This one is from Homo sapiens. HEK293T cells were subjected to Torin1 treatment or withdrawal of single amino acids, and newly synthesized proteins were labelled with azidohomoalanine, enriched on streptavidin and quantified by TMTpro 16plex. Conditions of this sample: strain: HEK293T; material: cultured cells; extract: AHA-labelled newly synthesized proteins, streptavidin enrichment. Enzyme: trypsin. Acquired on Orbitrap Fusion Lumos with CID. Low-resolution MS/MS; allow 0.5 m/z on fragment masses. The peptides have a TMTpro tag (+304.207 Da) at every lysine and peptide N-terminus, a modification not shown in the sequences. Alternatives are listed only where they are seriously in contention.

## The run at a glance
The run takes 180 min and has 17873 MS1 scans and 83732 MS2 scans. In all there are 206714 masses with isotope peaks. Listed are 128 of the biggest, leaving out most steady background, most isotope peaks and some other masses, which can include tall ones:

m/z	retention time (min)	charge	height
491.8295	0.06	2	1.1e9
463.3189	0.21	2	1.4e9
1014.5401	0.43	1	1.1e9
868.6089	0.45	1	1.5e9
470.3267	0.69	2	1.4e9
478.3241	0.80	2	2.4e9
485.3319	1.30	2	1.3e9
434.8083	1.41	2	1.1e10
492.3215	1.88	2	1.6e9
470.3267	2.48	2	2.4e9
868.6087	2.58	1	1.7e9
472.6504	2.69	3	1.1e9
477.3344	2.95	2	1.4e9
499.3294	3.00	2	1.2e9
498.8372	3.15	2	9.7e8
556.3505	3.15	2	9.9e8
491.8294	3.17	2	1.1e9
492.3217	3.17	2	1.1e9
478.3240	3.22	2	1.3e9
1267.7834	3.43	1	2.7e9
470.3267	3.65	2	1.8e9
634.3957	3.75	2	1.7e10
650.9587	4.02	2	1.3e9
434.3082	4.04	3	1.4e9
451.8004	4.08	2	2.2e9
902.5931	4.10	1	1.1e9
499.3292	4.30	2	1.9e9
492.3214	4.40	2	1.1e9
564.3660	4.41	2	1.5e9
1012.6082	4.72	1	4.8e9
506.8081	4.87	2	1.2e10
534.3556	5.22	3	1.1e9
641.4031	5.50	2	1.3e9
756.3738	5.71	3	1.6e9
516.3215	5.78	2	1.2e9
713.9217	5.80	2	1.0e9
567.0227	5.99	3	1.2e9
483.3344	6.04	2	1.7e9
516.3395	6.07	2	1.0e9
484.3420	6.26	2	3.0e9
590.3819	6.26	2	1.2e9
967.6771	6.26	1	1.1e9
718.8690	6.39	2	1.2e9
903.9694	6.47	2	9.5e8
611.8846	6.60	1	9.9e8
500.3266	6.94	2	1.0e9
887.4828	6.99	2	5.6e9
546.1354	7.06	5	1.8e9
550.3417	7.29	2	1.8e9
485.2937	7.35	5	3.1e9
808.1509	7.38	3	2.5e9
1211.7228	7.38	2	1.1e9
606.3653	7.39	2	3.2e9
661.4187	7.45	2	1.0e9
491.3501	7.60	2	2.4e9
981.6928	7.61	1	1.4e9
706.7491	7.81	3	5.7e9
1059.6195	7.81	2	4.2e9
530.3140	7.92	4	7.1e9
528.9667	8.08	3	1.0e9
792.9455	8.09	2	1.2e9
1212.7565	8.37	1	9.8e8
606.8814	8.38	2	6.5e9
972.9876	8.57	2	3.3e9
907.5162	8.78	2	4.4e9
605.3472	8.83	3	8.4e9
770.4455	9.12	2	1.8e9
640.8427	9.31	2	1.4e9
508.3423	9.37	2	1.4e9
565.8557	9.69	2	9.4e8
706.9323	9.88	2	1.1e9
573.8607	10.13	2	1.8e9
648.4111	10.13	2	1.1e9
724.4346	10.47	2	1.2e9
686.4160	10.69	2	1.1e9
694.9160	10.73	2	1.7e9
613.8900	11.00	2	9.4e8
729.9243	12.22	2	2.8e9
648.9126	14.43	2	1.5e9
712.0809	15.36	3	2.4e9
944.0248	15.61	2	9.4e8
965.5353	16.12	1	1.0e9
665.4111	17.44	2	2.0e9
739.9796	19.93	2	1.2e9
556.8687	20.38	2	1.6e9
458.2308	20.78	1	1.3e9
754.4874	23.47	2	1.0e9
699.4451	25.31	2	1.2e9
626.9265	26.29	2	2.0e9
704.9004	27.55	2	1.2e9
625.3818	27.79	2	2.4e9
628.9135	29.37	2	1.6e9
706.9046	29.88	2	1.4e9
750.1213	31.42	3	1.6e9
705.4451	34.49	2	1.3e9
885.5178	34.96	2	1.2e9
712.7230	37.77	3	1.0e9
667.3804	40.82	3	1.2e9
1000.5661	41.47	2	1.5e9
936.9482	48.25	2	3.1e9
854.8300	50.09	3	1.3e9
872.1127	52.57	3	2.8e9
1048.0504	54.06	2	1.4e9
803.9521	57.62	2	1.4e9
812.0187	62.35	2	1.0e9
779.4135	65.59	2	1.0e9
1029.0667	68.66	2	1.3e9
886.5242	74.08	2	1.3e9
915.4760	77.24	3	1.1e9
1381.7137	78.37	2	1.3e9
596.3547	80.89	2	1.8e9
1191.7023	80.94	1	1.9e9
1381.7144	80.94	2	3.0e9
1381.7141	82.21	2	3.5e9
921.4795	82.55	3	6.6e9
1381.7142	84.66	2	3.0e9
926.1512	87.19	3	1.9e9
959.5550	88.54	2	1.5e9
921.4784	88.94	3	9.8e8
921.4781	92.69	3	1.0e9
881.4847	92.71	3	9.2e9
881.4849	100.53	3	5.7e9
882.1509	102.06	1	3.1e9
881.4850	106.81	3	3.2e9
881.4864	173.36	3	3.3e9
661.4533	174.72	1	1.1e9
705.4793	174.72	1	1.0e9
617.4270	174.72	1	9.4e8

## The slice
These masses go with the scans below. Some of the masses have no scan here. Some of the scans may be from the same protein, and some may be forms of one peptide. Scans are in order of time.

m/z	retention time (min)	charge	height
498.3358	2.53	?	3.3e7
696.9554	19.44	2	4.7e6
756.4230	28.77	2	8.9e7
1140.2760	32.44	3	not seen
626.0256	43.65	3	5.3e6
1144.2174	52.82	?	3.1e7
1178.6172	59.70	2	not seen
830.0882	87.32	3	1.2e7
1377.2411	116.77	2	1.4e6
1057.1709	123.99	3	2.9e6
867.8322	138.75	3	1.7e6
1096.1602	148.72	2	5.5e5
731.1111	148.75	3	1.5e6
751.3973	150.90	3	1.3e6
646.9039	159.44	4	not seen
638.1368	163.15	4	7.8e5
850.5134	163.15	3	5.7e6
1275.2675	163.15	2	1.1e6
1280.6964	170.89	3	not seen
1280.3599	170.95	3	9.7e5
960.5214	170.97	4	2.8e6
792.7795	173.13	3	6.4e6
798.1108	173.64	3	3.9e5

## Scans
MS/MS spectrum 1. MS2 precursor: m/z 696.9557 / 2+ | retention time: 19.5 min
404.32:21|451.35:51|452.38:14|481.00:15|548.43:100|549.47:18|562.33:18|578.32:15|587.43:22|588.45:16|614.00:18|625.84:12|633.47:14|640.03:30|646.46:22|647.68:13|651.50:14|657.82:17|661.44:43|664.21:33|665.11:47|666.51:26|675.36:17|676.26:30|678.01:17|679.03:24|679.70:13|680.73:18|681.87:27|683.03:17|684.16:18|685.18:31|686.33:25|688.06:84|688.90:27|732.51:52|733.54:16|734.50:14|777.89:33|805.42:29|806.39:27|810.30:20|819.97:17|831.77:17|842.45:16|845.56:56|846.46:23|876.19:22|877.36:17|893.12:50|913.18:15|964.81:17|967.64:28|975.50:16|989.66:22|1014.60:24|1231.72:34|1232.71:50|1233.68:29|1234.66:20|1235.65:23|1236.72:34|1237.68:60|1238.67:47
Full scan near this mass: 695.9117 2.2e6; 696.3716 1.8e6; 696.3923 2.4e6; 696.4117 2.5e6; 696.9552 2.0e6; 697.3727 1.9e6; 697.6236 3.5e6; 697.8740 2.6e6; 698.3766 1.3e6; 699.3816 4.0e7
Peak annotations:
ion	m/z
y2	548.43
p-H2O++	688.06
b6	845.56
y4	732.51
y1	451.35
y3 or b4	661.44
b6 iso1	846.46
y7	989.66
b1	404.32
y2 iso1	549.47
b3	562.33
y4 iso1	733.54
a4	633.47
y1 iso1	452.38
Call: VSAVALPK [95%]

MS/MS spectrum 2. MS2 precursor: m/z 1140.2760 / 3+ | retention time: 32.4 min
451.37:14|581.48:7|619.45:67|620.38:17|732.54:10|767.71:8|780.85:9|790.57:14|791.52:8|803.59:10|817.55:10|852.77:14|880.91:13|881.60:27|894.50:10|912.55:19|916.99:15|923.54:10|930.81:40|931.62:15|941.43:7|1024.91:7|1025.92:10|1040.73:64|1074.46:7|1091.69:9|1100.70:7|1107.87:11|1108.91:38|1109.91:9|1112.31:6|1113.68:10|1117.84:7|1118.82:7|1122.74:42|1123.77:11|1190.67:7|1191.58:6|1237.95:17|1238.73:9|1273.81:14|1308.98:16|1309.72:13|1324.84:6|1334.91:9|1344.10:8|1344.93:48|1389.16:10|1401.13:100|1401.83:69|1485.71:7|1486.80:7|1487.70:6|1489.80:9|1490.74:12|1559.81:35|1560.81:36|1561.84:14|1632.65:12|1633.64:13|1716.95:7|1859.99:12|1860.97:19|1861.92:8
Peak annotations:
ion	m/z
b27++	1401.13
y3	619.45
b17++	930.81
y13 iso1	1560.81
y13	1559.81
b23++	1237.95
y3 iso1	620.38
b25++	1308.98
y1	451.37
b15++	852.77
b16++	880.91
b17	1859.99
y4	732.54
y5	803.59
b6	923.54
b8	1091.69
b13++	767.71
b26++	1344.10
y9	1117.84
y9-NH3	1100.70
b9	1190.67
b9 iso1	1191.58
Call: HAPSPEPAVQGTGVAGVPEESGDAAAIPAK [99%]

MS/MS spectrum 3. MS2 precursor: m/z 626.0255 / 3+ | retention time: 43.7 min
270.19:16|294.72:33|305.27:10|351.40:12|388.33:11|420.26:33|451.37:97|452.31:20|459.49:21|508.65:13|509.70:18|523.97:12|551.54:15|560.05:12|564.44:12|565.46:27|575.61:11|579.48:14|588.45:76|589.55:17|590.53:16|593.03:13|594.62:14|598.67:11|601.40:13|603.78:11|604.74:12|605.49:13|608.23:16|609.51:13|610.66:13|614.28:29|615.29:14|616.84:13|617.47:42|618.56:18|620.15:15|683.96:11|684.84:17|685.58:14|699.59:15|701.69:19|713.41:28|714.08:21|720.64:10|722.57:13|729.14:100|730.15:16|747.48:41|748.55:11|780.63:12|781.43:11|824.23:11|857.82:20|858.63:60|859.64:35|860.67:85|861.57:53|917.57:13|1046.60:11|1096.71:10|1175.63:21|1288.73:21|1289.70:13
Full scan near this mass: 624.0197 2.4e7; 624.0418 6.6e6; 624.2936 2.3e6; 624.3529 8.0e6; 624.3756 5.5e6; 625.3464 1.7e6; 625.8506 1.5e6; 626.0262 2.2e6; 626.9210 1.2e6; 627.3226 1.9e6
Peak annotations:
ion	m/z
y1	451.37
b5	860.67
y2	588.45
b5 iso1	861.57
b4	747.48
y2++	294.72
y8+++	420.26
b10++	713.41
y7++	565.46
b8	1175.63
b6++	459.49
b9	1288.73
y1 iso1	452.31
y2 iso1	589.55
p-H2O+++	620.15
y9-H2O++	685.58
b8-H2O++	579.48
b9 iso1	1289.70
b6	917.57
b7++	523.97
y3++	351.40
b7	1046.60
b4 iso1	748.55
Call: ALEELGEELHK [99%]

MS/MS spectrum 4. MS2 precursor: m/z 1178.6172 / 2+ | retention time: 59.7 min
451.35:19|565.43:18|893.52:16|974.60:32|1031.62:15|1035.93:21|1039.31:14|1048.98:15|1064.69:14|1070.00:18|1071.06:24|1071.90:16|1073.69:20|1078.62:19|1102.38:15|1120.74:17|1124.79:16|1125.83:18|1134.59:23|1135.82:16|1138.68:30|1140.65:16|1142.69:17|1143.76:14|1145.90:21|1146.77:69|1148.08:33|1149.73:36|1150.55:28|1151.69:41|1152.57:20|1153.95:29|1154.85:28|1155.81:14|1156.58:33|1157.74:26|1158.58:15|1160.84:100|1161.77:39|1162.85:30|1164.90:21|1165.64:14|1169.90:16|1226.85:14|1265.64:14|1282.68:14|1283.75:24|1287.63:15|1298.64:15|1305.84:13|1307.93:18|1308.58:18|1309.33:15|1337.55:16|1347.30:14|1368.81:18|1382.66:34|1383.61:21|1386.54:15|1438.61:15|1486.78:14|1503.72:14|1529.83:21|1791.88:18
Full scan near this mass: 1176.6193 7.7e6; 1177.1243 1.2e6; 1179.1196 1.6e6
Peak annotations:
ion	m/z
b9	1382.66
y5	974.60
b8	1283.75
b9 iso1	1383.61
b10	1529.83
y6	1073.69
y1	451.35
y2	565.43
b12	1791.88
b7	1120.74
p-H2O++	1169.90
b8-H2O	1265.64
Call: IQDEQTTYVFFDNK [90%]

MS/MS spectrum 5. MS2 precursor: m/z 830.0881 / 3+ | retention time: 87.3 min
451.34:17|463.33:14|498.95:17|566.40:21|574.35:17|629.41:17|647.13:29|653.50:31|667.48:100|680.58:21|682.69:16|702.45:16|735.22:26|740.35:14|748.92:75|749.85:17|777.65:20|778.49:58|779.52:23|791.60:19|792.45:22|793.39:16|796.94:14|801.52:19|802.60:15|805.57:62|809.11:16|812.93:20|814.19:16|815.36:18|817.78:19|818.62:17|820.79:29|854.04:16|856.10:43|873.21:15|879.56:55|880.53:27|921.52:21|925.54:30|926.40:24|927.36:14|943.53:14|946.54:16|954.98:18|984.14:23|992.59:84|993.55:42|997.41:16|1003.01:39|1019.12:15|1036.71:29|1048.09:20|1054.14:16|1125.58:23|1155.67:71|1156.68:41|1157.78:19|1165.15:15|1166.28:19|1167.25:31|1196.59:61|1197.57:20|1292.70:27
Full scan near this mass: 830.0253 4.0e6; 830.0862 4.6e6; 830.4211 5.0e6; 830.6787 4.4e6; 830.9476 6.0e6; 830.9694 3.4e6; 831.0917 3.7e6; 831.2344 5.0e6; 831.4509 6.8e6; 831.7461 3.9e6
Peak annotations:
ion	m/z
b9++	667.48
y8	992.59
b10++	748.92
y9	1155.67
b11++	805.57
b8	1196.59
b4	778.49
y7	879.56
y14++	856.10
y8 iso1	993.55
y9 iso1	1156.68
b5	925.54
y10++	647.13
y10	1292.70
y7 iso1	880.53
b7	1125.58
b4 iso1	779.52
y6	792.45
b2	566.40
b13-H2O++	921.52
b8 iso1	1197.57
y5	629.41
y11++	682.69
y17++	1019.12
Call: FNPDFAEAHYLSYLNNLR [99%]

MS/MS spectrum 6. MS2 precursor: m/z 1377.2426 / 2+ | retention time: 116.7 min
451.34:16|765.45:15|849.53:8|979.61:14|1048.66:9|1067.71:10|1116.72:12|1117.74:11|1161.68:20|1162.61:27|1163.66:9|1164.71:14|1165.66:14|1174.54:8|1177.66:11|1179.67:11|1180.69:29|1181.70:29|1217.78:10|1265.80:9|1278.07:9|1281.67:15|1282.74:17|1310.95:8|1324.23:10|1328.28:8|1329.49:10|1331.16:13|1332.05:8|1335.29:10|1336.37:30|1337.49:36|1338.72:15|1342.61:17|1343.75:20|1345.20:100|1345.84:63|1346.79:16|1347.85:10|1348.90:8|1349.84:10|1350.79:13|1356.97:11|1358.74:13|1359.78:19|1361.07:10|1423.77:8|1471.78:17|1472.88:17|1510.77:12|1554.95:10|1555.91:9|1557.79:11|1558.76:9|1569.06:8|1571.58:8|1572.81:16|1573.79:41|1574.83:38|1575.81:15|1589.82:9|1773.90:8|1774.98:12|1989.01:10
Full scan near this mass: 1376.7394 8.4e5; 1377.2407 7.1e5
Peak annotations:
ion	m/z
y11	1573.79
y11 iso1	1574.83
y8	1180.69
y8-H2O or b8-NH3	1162.61
b8-H2O	1161.68
b10	1471.78
b10 iso1	1472.88
b9	1342.61
b11	1572.81
y1	451.34
b4	765.45
y9	1281.67
b6	979.61
b8	1179.67
b7-H2O	1048.66
y13	1773.90
y5	849.53
Call: MTLDTLSIYETPSM[+15.9949]GLLDK as its M+1 isotope [85%]

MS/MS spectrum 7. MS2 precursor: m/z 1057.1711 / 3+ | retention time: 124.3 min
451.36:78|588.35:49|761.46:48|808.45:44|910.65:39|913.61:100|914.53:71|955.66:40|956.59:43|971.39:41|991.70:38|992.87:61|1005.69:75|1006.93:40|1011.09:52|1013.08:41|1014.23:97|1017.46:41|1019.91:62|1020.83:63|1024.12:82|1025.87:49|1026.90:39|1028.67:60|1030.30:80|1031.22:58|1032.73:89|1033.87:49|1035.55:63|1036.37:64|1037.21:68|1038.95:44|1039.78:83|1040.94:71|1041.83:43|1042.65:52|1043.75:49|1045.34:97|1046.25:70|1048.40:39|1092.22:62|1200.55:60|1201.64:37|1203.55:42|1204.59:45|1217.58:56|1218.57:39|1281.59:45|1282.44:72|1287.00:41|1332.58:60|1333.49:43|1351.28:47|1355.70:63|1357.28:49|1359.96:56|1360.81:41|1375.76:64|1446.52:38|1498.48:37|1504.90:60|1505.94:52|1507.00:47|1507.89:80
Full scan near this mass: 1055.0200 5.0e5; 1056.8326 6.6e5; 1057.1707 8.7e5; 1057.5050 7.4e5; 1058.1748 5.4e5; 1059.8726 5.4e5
Peak annotations:
ion	m/z
y5	913.61
y1	451.36
y5 iso1	914.53
b8	1332.58
y8	1200.55
b7	1217.58
b21++	1359.96
y6	1042.65
y2	588.35
y11++	761.46
b4	808.45
b8 iso1	1333.49
b7 iso1	1218.57
y8 iso1	1201.64
Call: DMEQFFDDLSDSFSGTEPEVHK as its M+1 isotope [98%]

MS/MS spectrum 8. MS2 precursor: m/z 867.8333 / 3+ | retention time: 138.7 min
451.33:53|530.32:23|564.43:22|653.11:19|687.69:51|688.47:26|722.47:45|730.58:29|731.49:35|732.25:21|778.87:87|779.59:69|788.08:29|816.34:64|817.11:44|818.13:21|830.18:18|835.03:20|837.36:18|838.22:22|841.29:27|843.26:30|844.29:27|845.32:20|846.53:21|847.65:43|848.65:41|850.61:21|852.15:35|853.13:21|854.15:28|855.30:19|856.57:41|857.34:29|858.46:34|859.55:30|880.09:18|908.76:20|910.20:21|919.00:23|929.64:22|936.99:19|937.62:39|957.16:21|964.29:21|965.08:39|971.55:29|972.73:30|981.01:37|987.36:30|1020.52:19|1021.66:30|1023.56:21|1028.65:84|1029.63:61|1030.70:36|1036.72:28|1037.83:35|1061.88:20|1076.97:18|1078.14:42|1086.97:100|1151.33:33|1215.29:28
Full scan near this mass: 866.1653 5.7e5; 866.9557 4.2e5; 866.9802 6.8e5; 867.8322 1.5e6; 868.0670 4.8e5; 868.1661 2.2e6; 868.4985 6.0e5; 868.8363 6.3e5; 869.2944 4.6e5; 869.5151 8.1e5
Peak annotations:
ion	m/z
y9	1028.65
b5 or b13++	816.34
y9 iso1	1029.63
b10++	687.69
y7	858.46
y6	730.58
y8	971.55
b17++	1036.72
y4	530.32
b6	929.64
b15++	936.99
y15++	837.36
Call: AVHFGLPYLASLGIQSLVQQR [90%]

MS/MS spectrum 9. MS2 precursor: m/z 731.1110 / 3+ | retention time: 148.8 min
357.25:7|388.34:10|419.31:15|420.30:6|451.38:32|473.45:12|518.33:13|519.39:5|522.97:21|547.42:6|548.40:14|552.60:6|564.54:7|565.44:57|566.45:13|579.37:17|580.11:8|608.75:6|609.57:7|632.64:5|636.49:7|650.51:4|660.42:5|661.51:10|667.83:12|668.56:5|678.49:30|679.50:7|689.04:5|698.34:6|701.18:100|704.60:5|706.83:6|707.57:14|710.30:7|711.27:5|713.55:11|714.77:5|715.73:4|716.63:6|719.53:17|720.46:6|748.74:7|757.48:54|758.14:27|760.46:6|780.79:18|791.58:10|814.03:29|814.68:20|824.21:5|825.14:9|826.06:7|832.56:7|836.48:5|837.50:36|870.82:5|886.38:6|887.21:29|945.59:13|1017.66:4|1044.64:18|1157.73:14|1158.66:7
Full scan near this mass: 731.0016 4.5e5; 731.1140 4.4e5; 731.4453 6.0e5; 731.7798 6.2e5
Peak annotations:
ion	m/z
b10++	701.18
y2	565.44
b11++	757.48
y1	451.38
y3	678.49
b12++	814.03
b7++	522.97
b7	1044.64
b4	719.53
b8++	579.37
y2-NH3	548.40
b8	1157.73
y2 iso1	566.45
b6	945.59
b6++	473.45
y3-NH3	661.51
y4	791.58
b5	832.56
b9++	636.49
y3 iso1	679.50
b8 iso1	1158.66
b4 iso1	720.46
y2-H2O	547.42
y6-NH3	1017.66
Call: IGDEIIVINELLNK [99%]

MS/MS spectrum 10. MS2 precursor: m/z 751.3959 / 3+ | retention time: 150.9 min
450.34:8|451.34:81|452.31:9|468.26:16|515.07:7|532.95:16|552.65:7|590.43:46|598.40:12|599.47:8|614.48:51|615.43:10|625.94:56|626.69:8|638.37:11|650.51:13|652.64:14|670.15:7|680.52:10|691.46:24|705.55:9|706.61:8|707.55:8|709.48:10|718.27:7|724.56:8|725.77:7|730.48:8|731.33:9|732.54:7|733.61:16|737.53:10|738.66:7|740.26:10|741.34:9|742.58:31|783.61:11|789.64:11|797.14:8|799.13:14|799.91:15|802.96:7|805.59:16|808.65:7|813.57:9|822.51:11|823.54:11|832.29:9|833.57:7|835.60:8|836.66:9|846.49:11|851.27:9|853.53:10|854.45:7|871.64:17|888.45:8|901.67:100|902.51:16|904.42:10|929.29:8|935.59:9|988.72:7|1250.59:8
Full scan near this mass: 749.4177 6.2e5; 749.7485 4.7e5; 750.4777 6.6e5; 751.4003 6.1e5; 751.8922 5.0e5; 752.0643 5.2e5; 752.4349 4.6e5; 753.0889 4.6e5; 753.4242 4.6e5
Peak annotations:
ion	m/z
b13++	901.67
y1	451.34
b9++	625.94
y2	614.48
b8++	590.43
y3	742.58
b10++	691.46
y4	871.64
b7++	532.95
b5	822.51
b3	680.52
y2 iso1	615.43
y4-H2O	853.53
y1 iso1	452.31
b6	935.59
y3-H2O	724.56
b9	1250.59
Call: DFLAALEDAMEQYK [99%]

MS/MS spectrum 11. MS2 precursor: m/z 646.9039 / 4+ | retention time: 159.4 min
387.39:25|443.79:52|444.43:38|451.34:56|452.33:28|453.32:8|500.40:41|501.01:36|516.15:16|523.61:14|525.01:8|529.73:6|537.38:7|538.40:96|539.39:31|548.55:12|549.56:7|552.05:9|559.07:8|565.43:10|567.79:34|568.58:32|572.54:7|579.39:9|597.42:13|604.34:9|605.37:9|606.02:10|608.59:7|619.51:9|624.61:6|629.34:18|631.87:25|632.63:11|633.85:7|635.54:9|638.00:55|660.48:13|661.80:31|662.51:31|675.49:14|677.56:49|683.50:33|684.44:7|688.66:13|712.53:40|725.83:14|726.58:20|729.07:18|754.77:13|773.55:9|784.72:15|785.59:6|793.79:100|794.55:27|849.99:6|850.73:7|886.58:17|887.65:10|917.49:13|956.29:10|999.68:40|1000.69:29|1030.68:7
Peak annotations:
ion	m/z
y12++	793.79
y2	538.40
y1	451.34
b6	999.68
y2 iso1	539.39
b9++	661.80
b6 iso1	1000.69
y9++	631.87
b5	886.58
b3	660.48
y10++	688.66
b11++	754.77
b5 iso1	887.65
b4	773.55
y13++	849.99
Call: LNQLLLPLLQGPDITLSK [99%]

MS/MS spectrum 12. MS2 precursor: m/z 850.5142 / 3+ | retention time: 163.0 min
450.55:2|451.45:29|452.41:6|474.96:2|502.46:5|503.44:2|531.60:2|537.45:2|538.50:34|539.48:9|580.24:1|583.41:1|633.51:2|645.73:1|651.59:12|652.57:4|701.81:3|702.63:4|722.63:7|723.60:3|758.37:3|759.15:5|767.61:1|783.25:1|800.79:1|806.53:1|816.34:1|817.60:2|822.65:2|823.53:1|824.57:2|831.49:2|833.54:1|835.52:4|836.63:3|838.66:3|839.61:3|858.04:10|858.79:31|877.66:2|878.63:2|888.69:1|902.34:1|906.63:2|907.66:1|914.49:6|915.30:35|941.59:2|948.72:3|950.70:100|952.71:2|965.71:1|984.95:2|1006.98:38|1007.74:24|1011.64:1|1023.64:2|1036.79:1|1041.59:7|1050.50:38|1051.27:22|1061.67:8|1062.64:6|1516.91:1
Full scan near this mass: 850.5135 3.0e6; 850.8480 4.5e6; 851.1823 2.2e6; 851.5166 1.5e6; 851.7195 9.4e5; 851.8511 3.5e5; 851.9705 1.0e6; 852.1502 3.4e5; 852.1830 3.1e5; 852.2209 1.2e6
Peak annotations:
ion	m/z
b17++	1006.98
b18++	1050.50
y2	538.50
y1	451.45
y3	651.59
b14++	858.04
y2 iso1	539.48
b8	1061.67
y4	722.63
b8 iso1	1062.64
y1 iso1	452.41
y3 iso1	652.57
y4 iso1	723.60
b7	948.72
y3-H2O	633.51
b6	877.66
b6 iso1	878.63
Call: SSSPTIALPMLLQALALSK [99%]

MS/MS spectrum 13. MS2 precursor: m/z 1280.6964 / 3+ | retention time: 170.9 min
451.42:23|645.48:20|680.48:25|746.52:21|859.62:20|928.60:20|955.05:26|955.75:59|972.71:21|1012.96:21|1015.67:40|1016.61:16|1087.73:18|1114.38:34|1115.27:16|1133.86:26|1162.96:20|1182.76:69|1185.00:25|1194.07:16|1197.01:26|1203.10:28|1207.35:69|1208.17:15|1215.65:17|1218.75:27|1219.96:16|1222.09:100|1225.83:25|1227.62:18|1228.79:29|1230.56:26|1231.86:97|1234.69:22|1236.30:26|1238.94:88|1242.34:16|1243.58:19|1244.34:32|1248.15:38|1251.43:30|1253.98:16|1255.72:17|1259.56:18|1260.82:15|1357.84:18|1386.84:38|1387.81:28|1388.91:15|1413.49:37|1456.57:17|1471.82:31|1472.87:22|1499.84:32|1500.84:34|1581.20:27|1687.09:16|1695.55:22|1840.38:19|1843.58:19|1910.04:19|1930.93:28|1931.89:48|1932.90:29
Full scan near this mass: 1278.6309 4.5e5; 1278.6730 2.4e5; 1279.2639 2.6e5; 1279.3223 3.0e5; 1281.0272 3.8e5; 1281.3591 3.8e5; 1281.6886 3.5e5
Peak annotations:
ion	m/z
y14++	955.75
b6	1015.67
y9	1386.84
y22++	1413.49
b17++	1114.38
y10 iso1	1500.84
y10	1499.84
b10	1471.82
y9 iso1	1387.81
b14	1930.93
b19-H2O++	1218.75
y25++	1581.20
y18++	1185.00
b3	680.48
b8	1225.83
y1	451.42
b10 iso1	1472.87
b27++	1695.55
y15++	1012.96
y4	746.52
y6	972.71
y3	645.48
b5	928.60
y5	859.62
y14	1910.04
y7	1087.73
b19++	1227.62
y8-H2O	1255.72
b6 iso1	1016.61
y27++	1687.09
Call: YLVTFSPLMDTQDDPQ[+0.9840]AIIIWDILTGHK [70%]; YLVTFSPLMDTQDDPQAIIIWDILTGHK as its M+1 isotope [10%]; YLVTFSPLMDTQ[+0.9840]DDPQAIIIWDILTGHK [10%]
A deamidated peptide is hard to tell from a heavier isotope of the unmodified one.

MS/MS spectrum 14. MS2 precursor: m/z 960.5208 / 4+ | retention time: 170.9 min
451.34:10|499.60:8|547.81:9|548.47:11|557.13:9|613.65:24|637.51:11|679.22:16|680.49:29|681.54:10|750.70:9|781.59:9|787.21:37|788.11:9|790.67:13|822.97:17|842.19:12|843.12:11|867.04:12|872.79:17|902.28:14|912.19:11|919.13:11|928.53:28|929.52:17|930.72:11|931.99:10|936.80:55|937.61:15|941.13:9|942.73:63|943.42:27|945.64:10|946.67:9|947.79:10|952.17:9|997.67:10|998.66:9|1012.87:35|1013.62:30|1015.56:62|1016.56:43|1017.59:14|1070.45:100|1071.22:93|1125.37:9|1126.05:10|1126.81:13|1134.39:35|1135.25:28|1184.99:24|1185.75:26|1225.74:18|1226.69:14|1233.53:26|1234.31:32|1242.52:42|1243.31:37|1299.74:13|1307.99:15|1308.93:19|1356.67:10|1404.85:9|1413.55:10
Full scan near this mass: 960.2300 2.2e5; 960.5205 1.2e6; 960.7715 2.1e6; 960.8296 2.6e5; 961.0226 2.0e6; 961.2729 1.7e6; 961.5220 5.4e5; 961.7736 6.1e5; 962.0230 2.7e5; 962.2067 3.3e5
Peak annotations:
ion	m/z
y16++	1070.45
b6	1015.56
b6 iso1	1016.56
y19++	1242.52
b11++	787.21
y15++	1012.87
y17++	1134.39
b3	680.49
b5	928.53
y18++	1184.99
b8	1225.74
b5 iso1	929.52
y20++	1307.99
b8 iso1	1226.69
y8++ or y14+++	637.51
b3 iso1	681.54
b6-H2O	997.67
b9	1356.67
y1	451.34
b4	781.59
Call: YLVTFSPLMDTQDDPQAIIIWDILTGHK [99%]

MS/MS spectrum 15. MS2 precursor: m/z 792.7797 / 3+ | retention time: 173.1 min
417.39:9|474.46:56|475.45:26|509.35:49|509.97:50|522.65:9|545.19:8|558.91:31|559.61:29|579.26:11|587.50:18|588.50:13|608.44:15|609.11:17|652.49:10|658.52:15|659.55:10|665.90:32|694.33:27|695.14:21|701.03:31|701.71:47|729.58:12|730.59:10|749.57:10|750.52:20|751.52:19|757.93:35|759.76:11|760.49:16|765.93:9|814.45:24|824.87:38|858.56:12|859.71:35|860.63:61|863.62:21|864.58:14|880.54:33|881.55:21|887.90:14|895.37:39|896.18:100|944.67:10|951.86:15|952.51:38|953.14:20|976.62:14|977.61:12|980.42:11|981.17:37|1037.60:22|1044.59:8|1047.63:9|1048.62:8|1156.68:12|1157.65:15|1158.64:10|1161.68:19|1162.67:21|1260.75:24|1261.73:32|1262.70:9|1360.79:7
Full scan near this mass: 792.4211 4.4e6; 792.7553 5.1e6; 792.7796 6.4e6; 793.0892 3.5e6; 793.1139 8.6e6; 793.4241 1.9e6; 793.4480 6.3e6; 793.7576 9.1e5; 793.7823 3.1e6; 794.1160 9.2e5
Peak annotations:
ion	m/z
b6++	509.35
b5	880.54
b7++	558.91
b10++	701.03
b12++	814.45
y11	1260.75
y7	863.62
b5 iso1	881.55
y6	750.52
y10	1161.68
b8++	608.44
b13++	887.90
y7 iso1	864.58
y8	976.62
b3	652.49
y9	1047.63
b16++	1044.59
Call: FAEVEHVVNAILFLLSDR [99%]

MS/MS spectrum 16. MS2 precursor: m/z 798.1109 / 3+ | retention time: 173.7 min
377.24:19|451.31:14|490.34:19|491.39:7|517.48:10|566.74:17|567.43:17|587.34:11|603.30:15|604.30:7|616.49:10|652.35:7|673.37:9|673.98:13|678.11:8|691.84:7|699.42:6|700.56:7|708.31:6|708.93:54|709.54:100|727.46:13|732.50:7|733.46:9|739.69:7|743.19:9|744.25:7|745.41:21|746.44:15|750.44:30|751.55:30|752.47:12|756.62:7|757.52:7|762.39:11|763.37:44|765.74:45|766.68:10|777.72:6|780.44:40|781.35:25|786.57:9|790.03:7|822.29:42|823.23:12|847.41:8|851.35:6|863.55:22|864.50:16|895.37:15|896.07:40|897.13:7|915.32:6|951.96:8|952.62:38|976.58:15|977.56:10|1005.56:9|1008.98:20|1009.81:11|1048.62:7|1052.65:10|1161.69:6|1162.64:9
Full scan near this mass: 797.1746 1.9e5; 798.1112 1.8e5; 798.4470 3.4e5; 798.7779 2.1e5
Against scan 15, this peptide measures about 15.99 Da heavier. Shared peaks include scan 15's b3, y6, y7, y8 and y10. Moved by the same mass, divided by the ion's charge: scan 15's b6++ to 517.48, b8++ to 616.49, b10++ to 708.93, b12++ to 822.29.
Peak annotations:
ion	m/z
b10++	708.93
b11++	765.74
b12++	822.29
y6	750.44
y7	863.55
y3	377.24
y4	490.34
y7 iso1	864.50
y5	603.30
y8	976.58
y8 iso1	977.56
b6++	517.48
b8++	616.49
b9++	673.37
b4-H2O or y6-NH3	733.46
a6	1005.56
b3	652.35
y5 iso1	604.30
b11-H2O++	756.62
y4 iso1	491.39
y6-H2O	732.50
y10	1161.69
Call: FAEVEH[+15.9949]VVNAILFLLSDR [60%]

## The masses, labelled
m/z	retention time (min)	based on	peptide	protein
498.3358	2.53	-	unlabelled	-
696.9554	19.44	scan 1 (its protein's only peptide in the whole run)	VSAVALPK	MED16 (rests on one peptide)
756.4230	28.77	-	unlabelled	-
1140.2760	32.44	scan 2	HAPSPEPAVQGTGVAGVPEESGDAAAIPAK	UNG
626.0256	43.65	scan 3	ALEELGEELHK	KIF7
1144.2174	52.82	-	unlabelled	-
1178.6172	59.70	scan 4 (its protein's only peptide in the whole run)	IQDEQTTYVFFDNK	JAM3 (rests on one peptide)
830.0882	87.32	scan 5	FNPDFAEAHYLSYLNNLR	ANAPC5
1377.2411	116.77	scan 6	MTLDTLSIYETPSM[+15.9949]GLLDK as its M+1 isotope	EIF3B
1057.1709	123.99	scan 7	DMEQFFDDLSDSFSGTEPEVHK as its M+1 isotope	ANAPC5
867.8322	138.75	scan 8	AVHFGLPYLASLGIQSLVQQR	ANAPC5
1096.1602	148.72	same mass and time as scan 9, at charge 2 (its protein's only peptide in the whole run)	IGDEIIVINELLNK	SKA1 (rests on one peptide)
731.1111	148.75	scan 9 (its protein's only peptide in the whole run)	IGDEIIVINELLNK	SKA1 (rests on one peptide)
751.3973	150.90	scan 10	DFLAALEDAMEQYK	KIF7
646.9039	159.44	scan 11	LNQLLLPLLQGPDITLSK	ANAPC5
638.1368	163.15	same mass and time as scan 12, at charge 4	SSSPTIALPMLLQALALSK	ANAPC5
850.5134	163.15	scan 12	SSSPTIALPMLLQALALSK	ANAPC5
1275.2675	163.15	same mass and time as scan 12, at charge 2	SSSPTIALPMLLQALALSK	ANAPC5
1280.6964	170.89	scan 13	YLVTFSPLMDTQDDPQ[+0.9840]AIIIWDILTGHK (uncertain)	EIF3B
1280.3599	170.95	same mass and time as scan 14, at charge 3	YLVTFSPLMDTQDDPQAIIIWDILTGHK	EIF3B
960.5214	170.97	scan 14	YLVTFSPLMDTQDDPQAIIIWDILTGHK	EIF3B
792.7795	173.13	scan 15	FAEVEHVVNAILFLLSDR	DCXR
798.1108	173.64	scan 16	FAEVEH[+15.9949]VVNAILFLLSDR (uncertain)	DCXR, if the peptide is right

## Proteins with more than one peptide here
- Scans 3 and 10: 2 peptides of Kinesin-like protein KIF7 (KIF7, Q2M1P5). These scans cover residues 505-518 and 928-938 of its 1343 residues.
- Scans 5, 7, 8, 11 and 12: 5 peptides of Anaphase-promoting complex subunit 5 (ANAPC5, Q9UJX4). These scans cover residues 60-77, 107-128, 246-263, 368-388 and 594-612 of its 755 residues.
- Scans 6, 13 and 14: 2 peptides of Eukaryotic translation initiation factor 3 subunit B (EIF3B, P55884). These scans cover residues 387-414 and 441-459 of its 814 residues.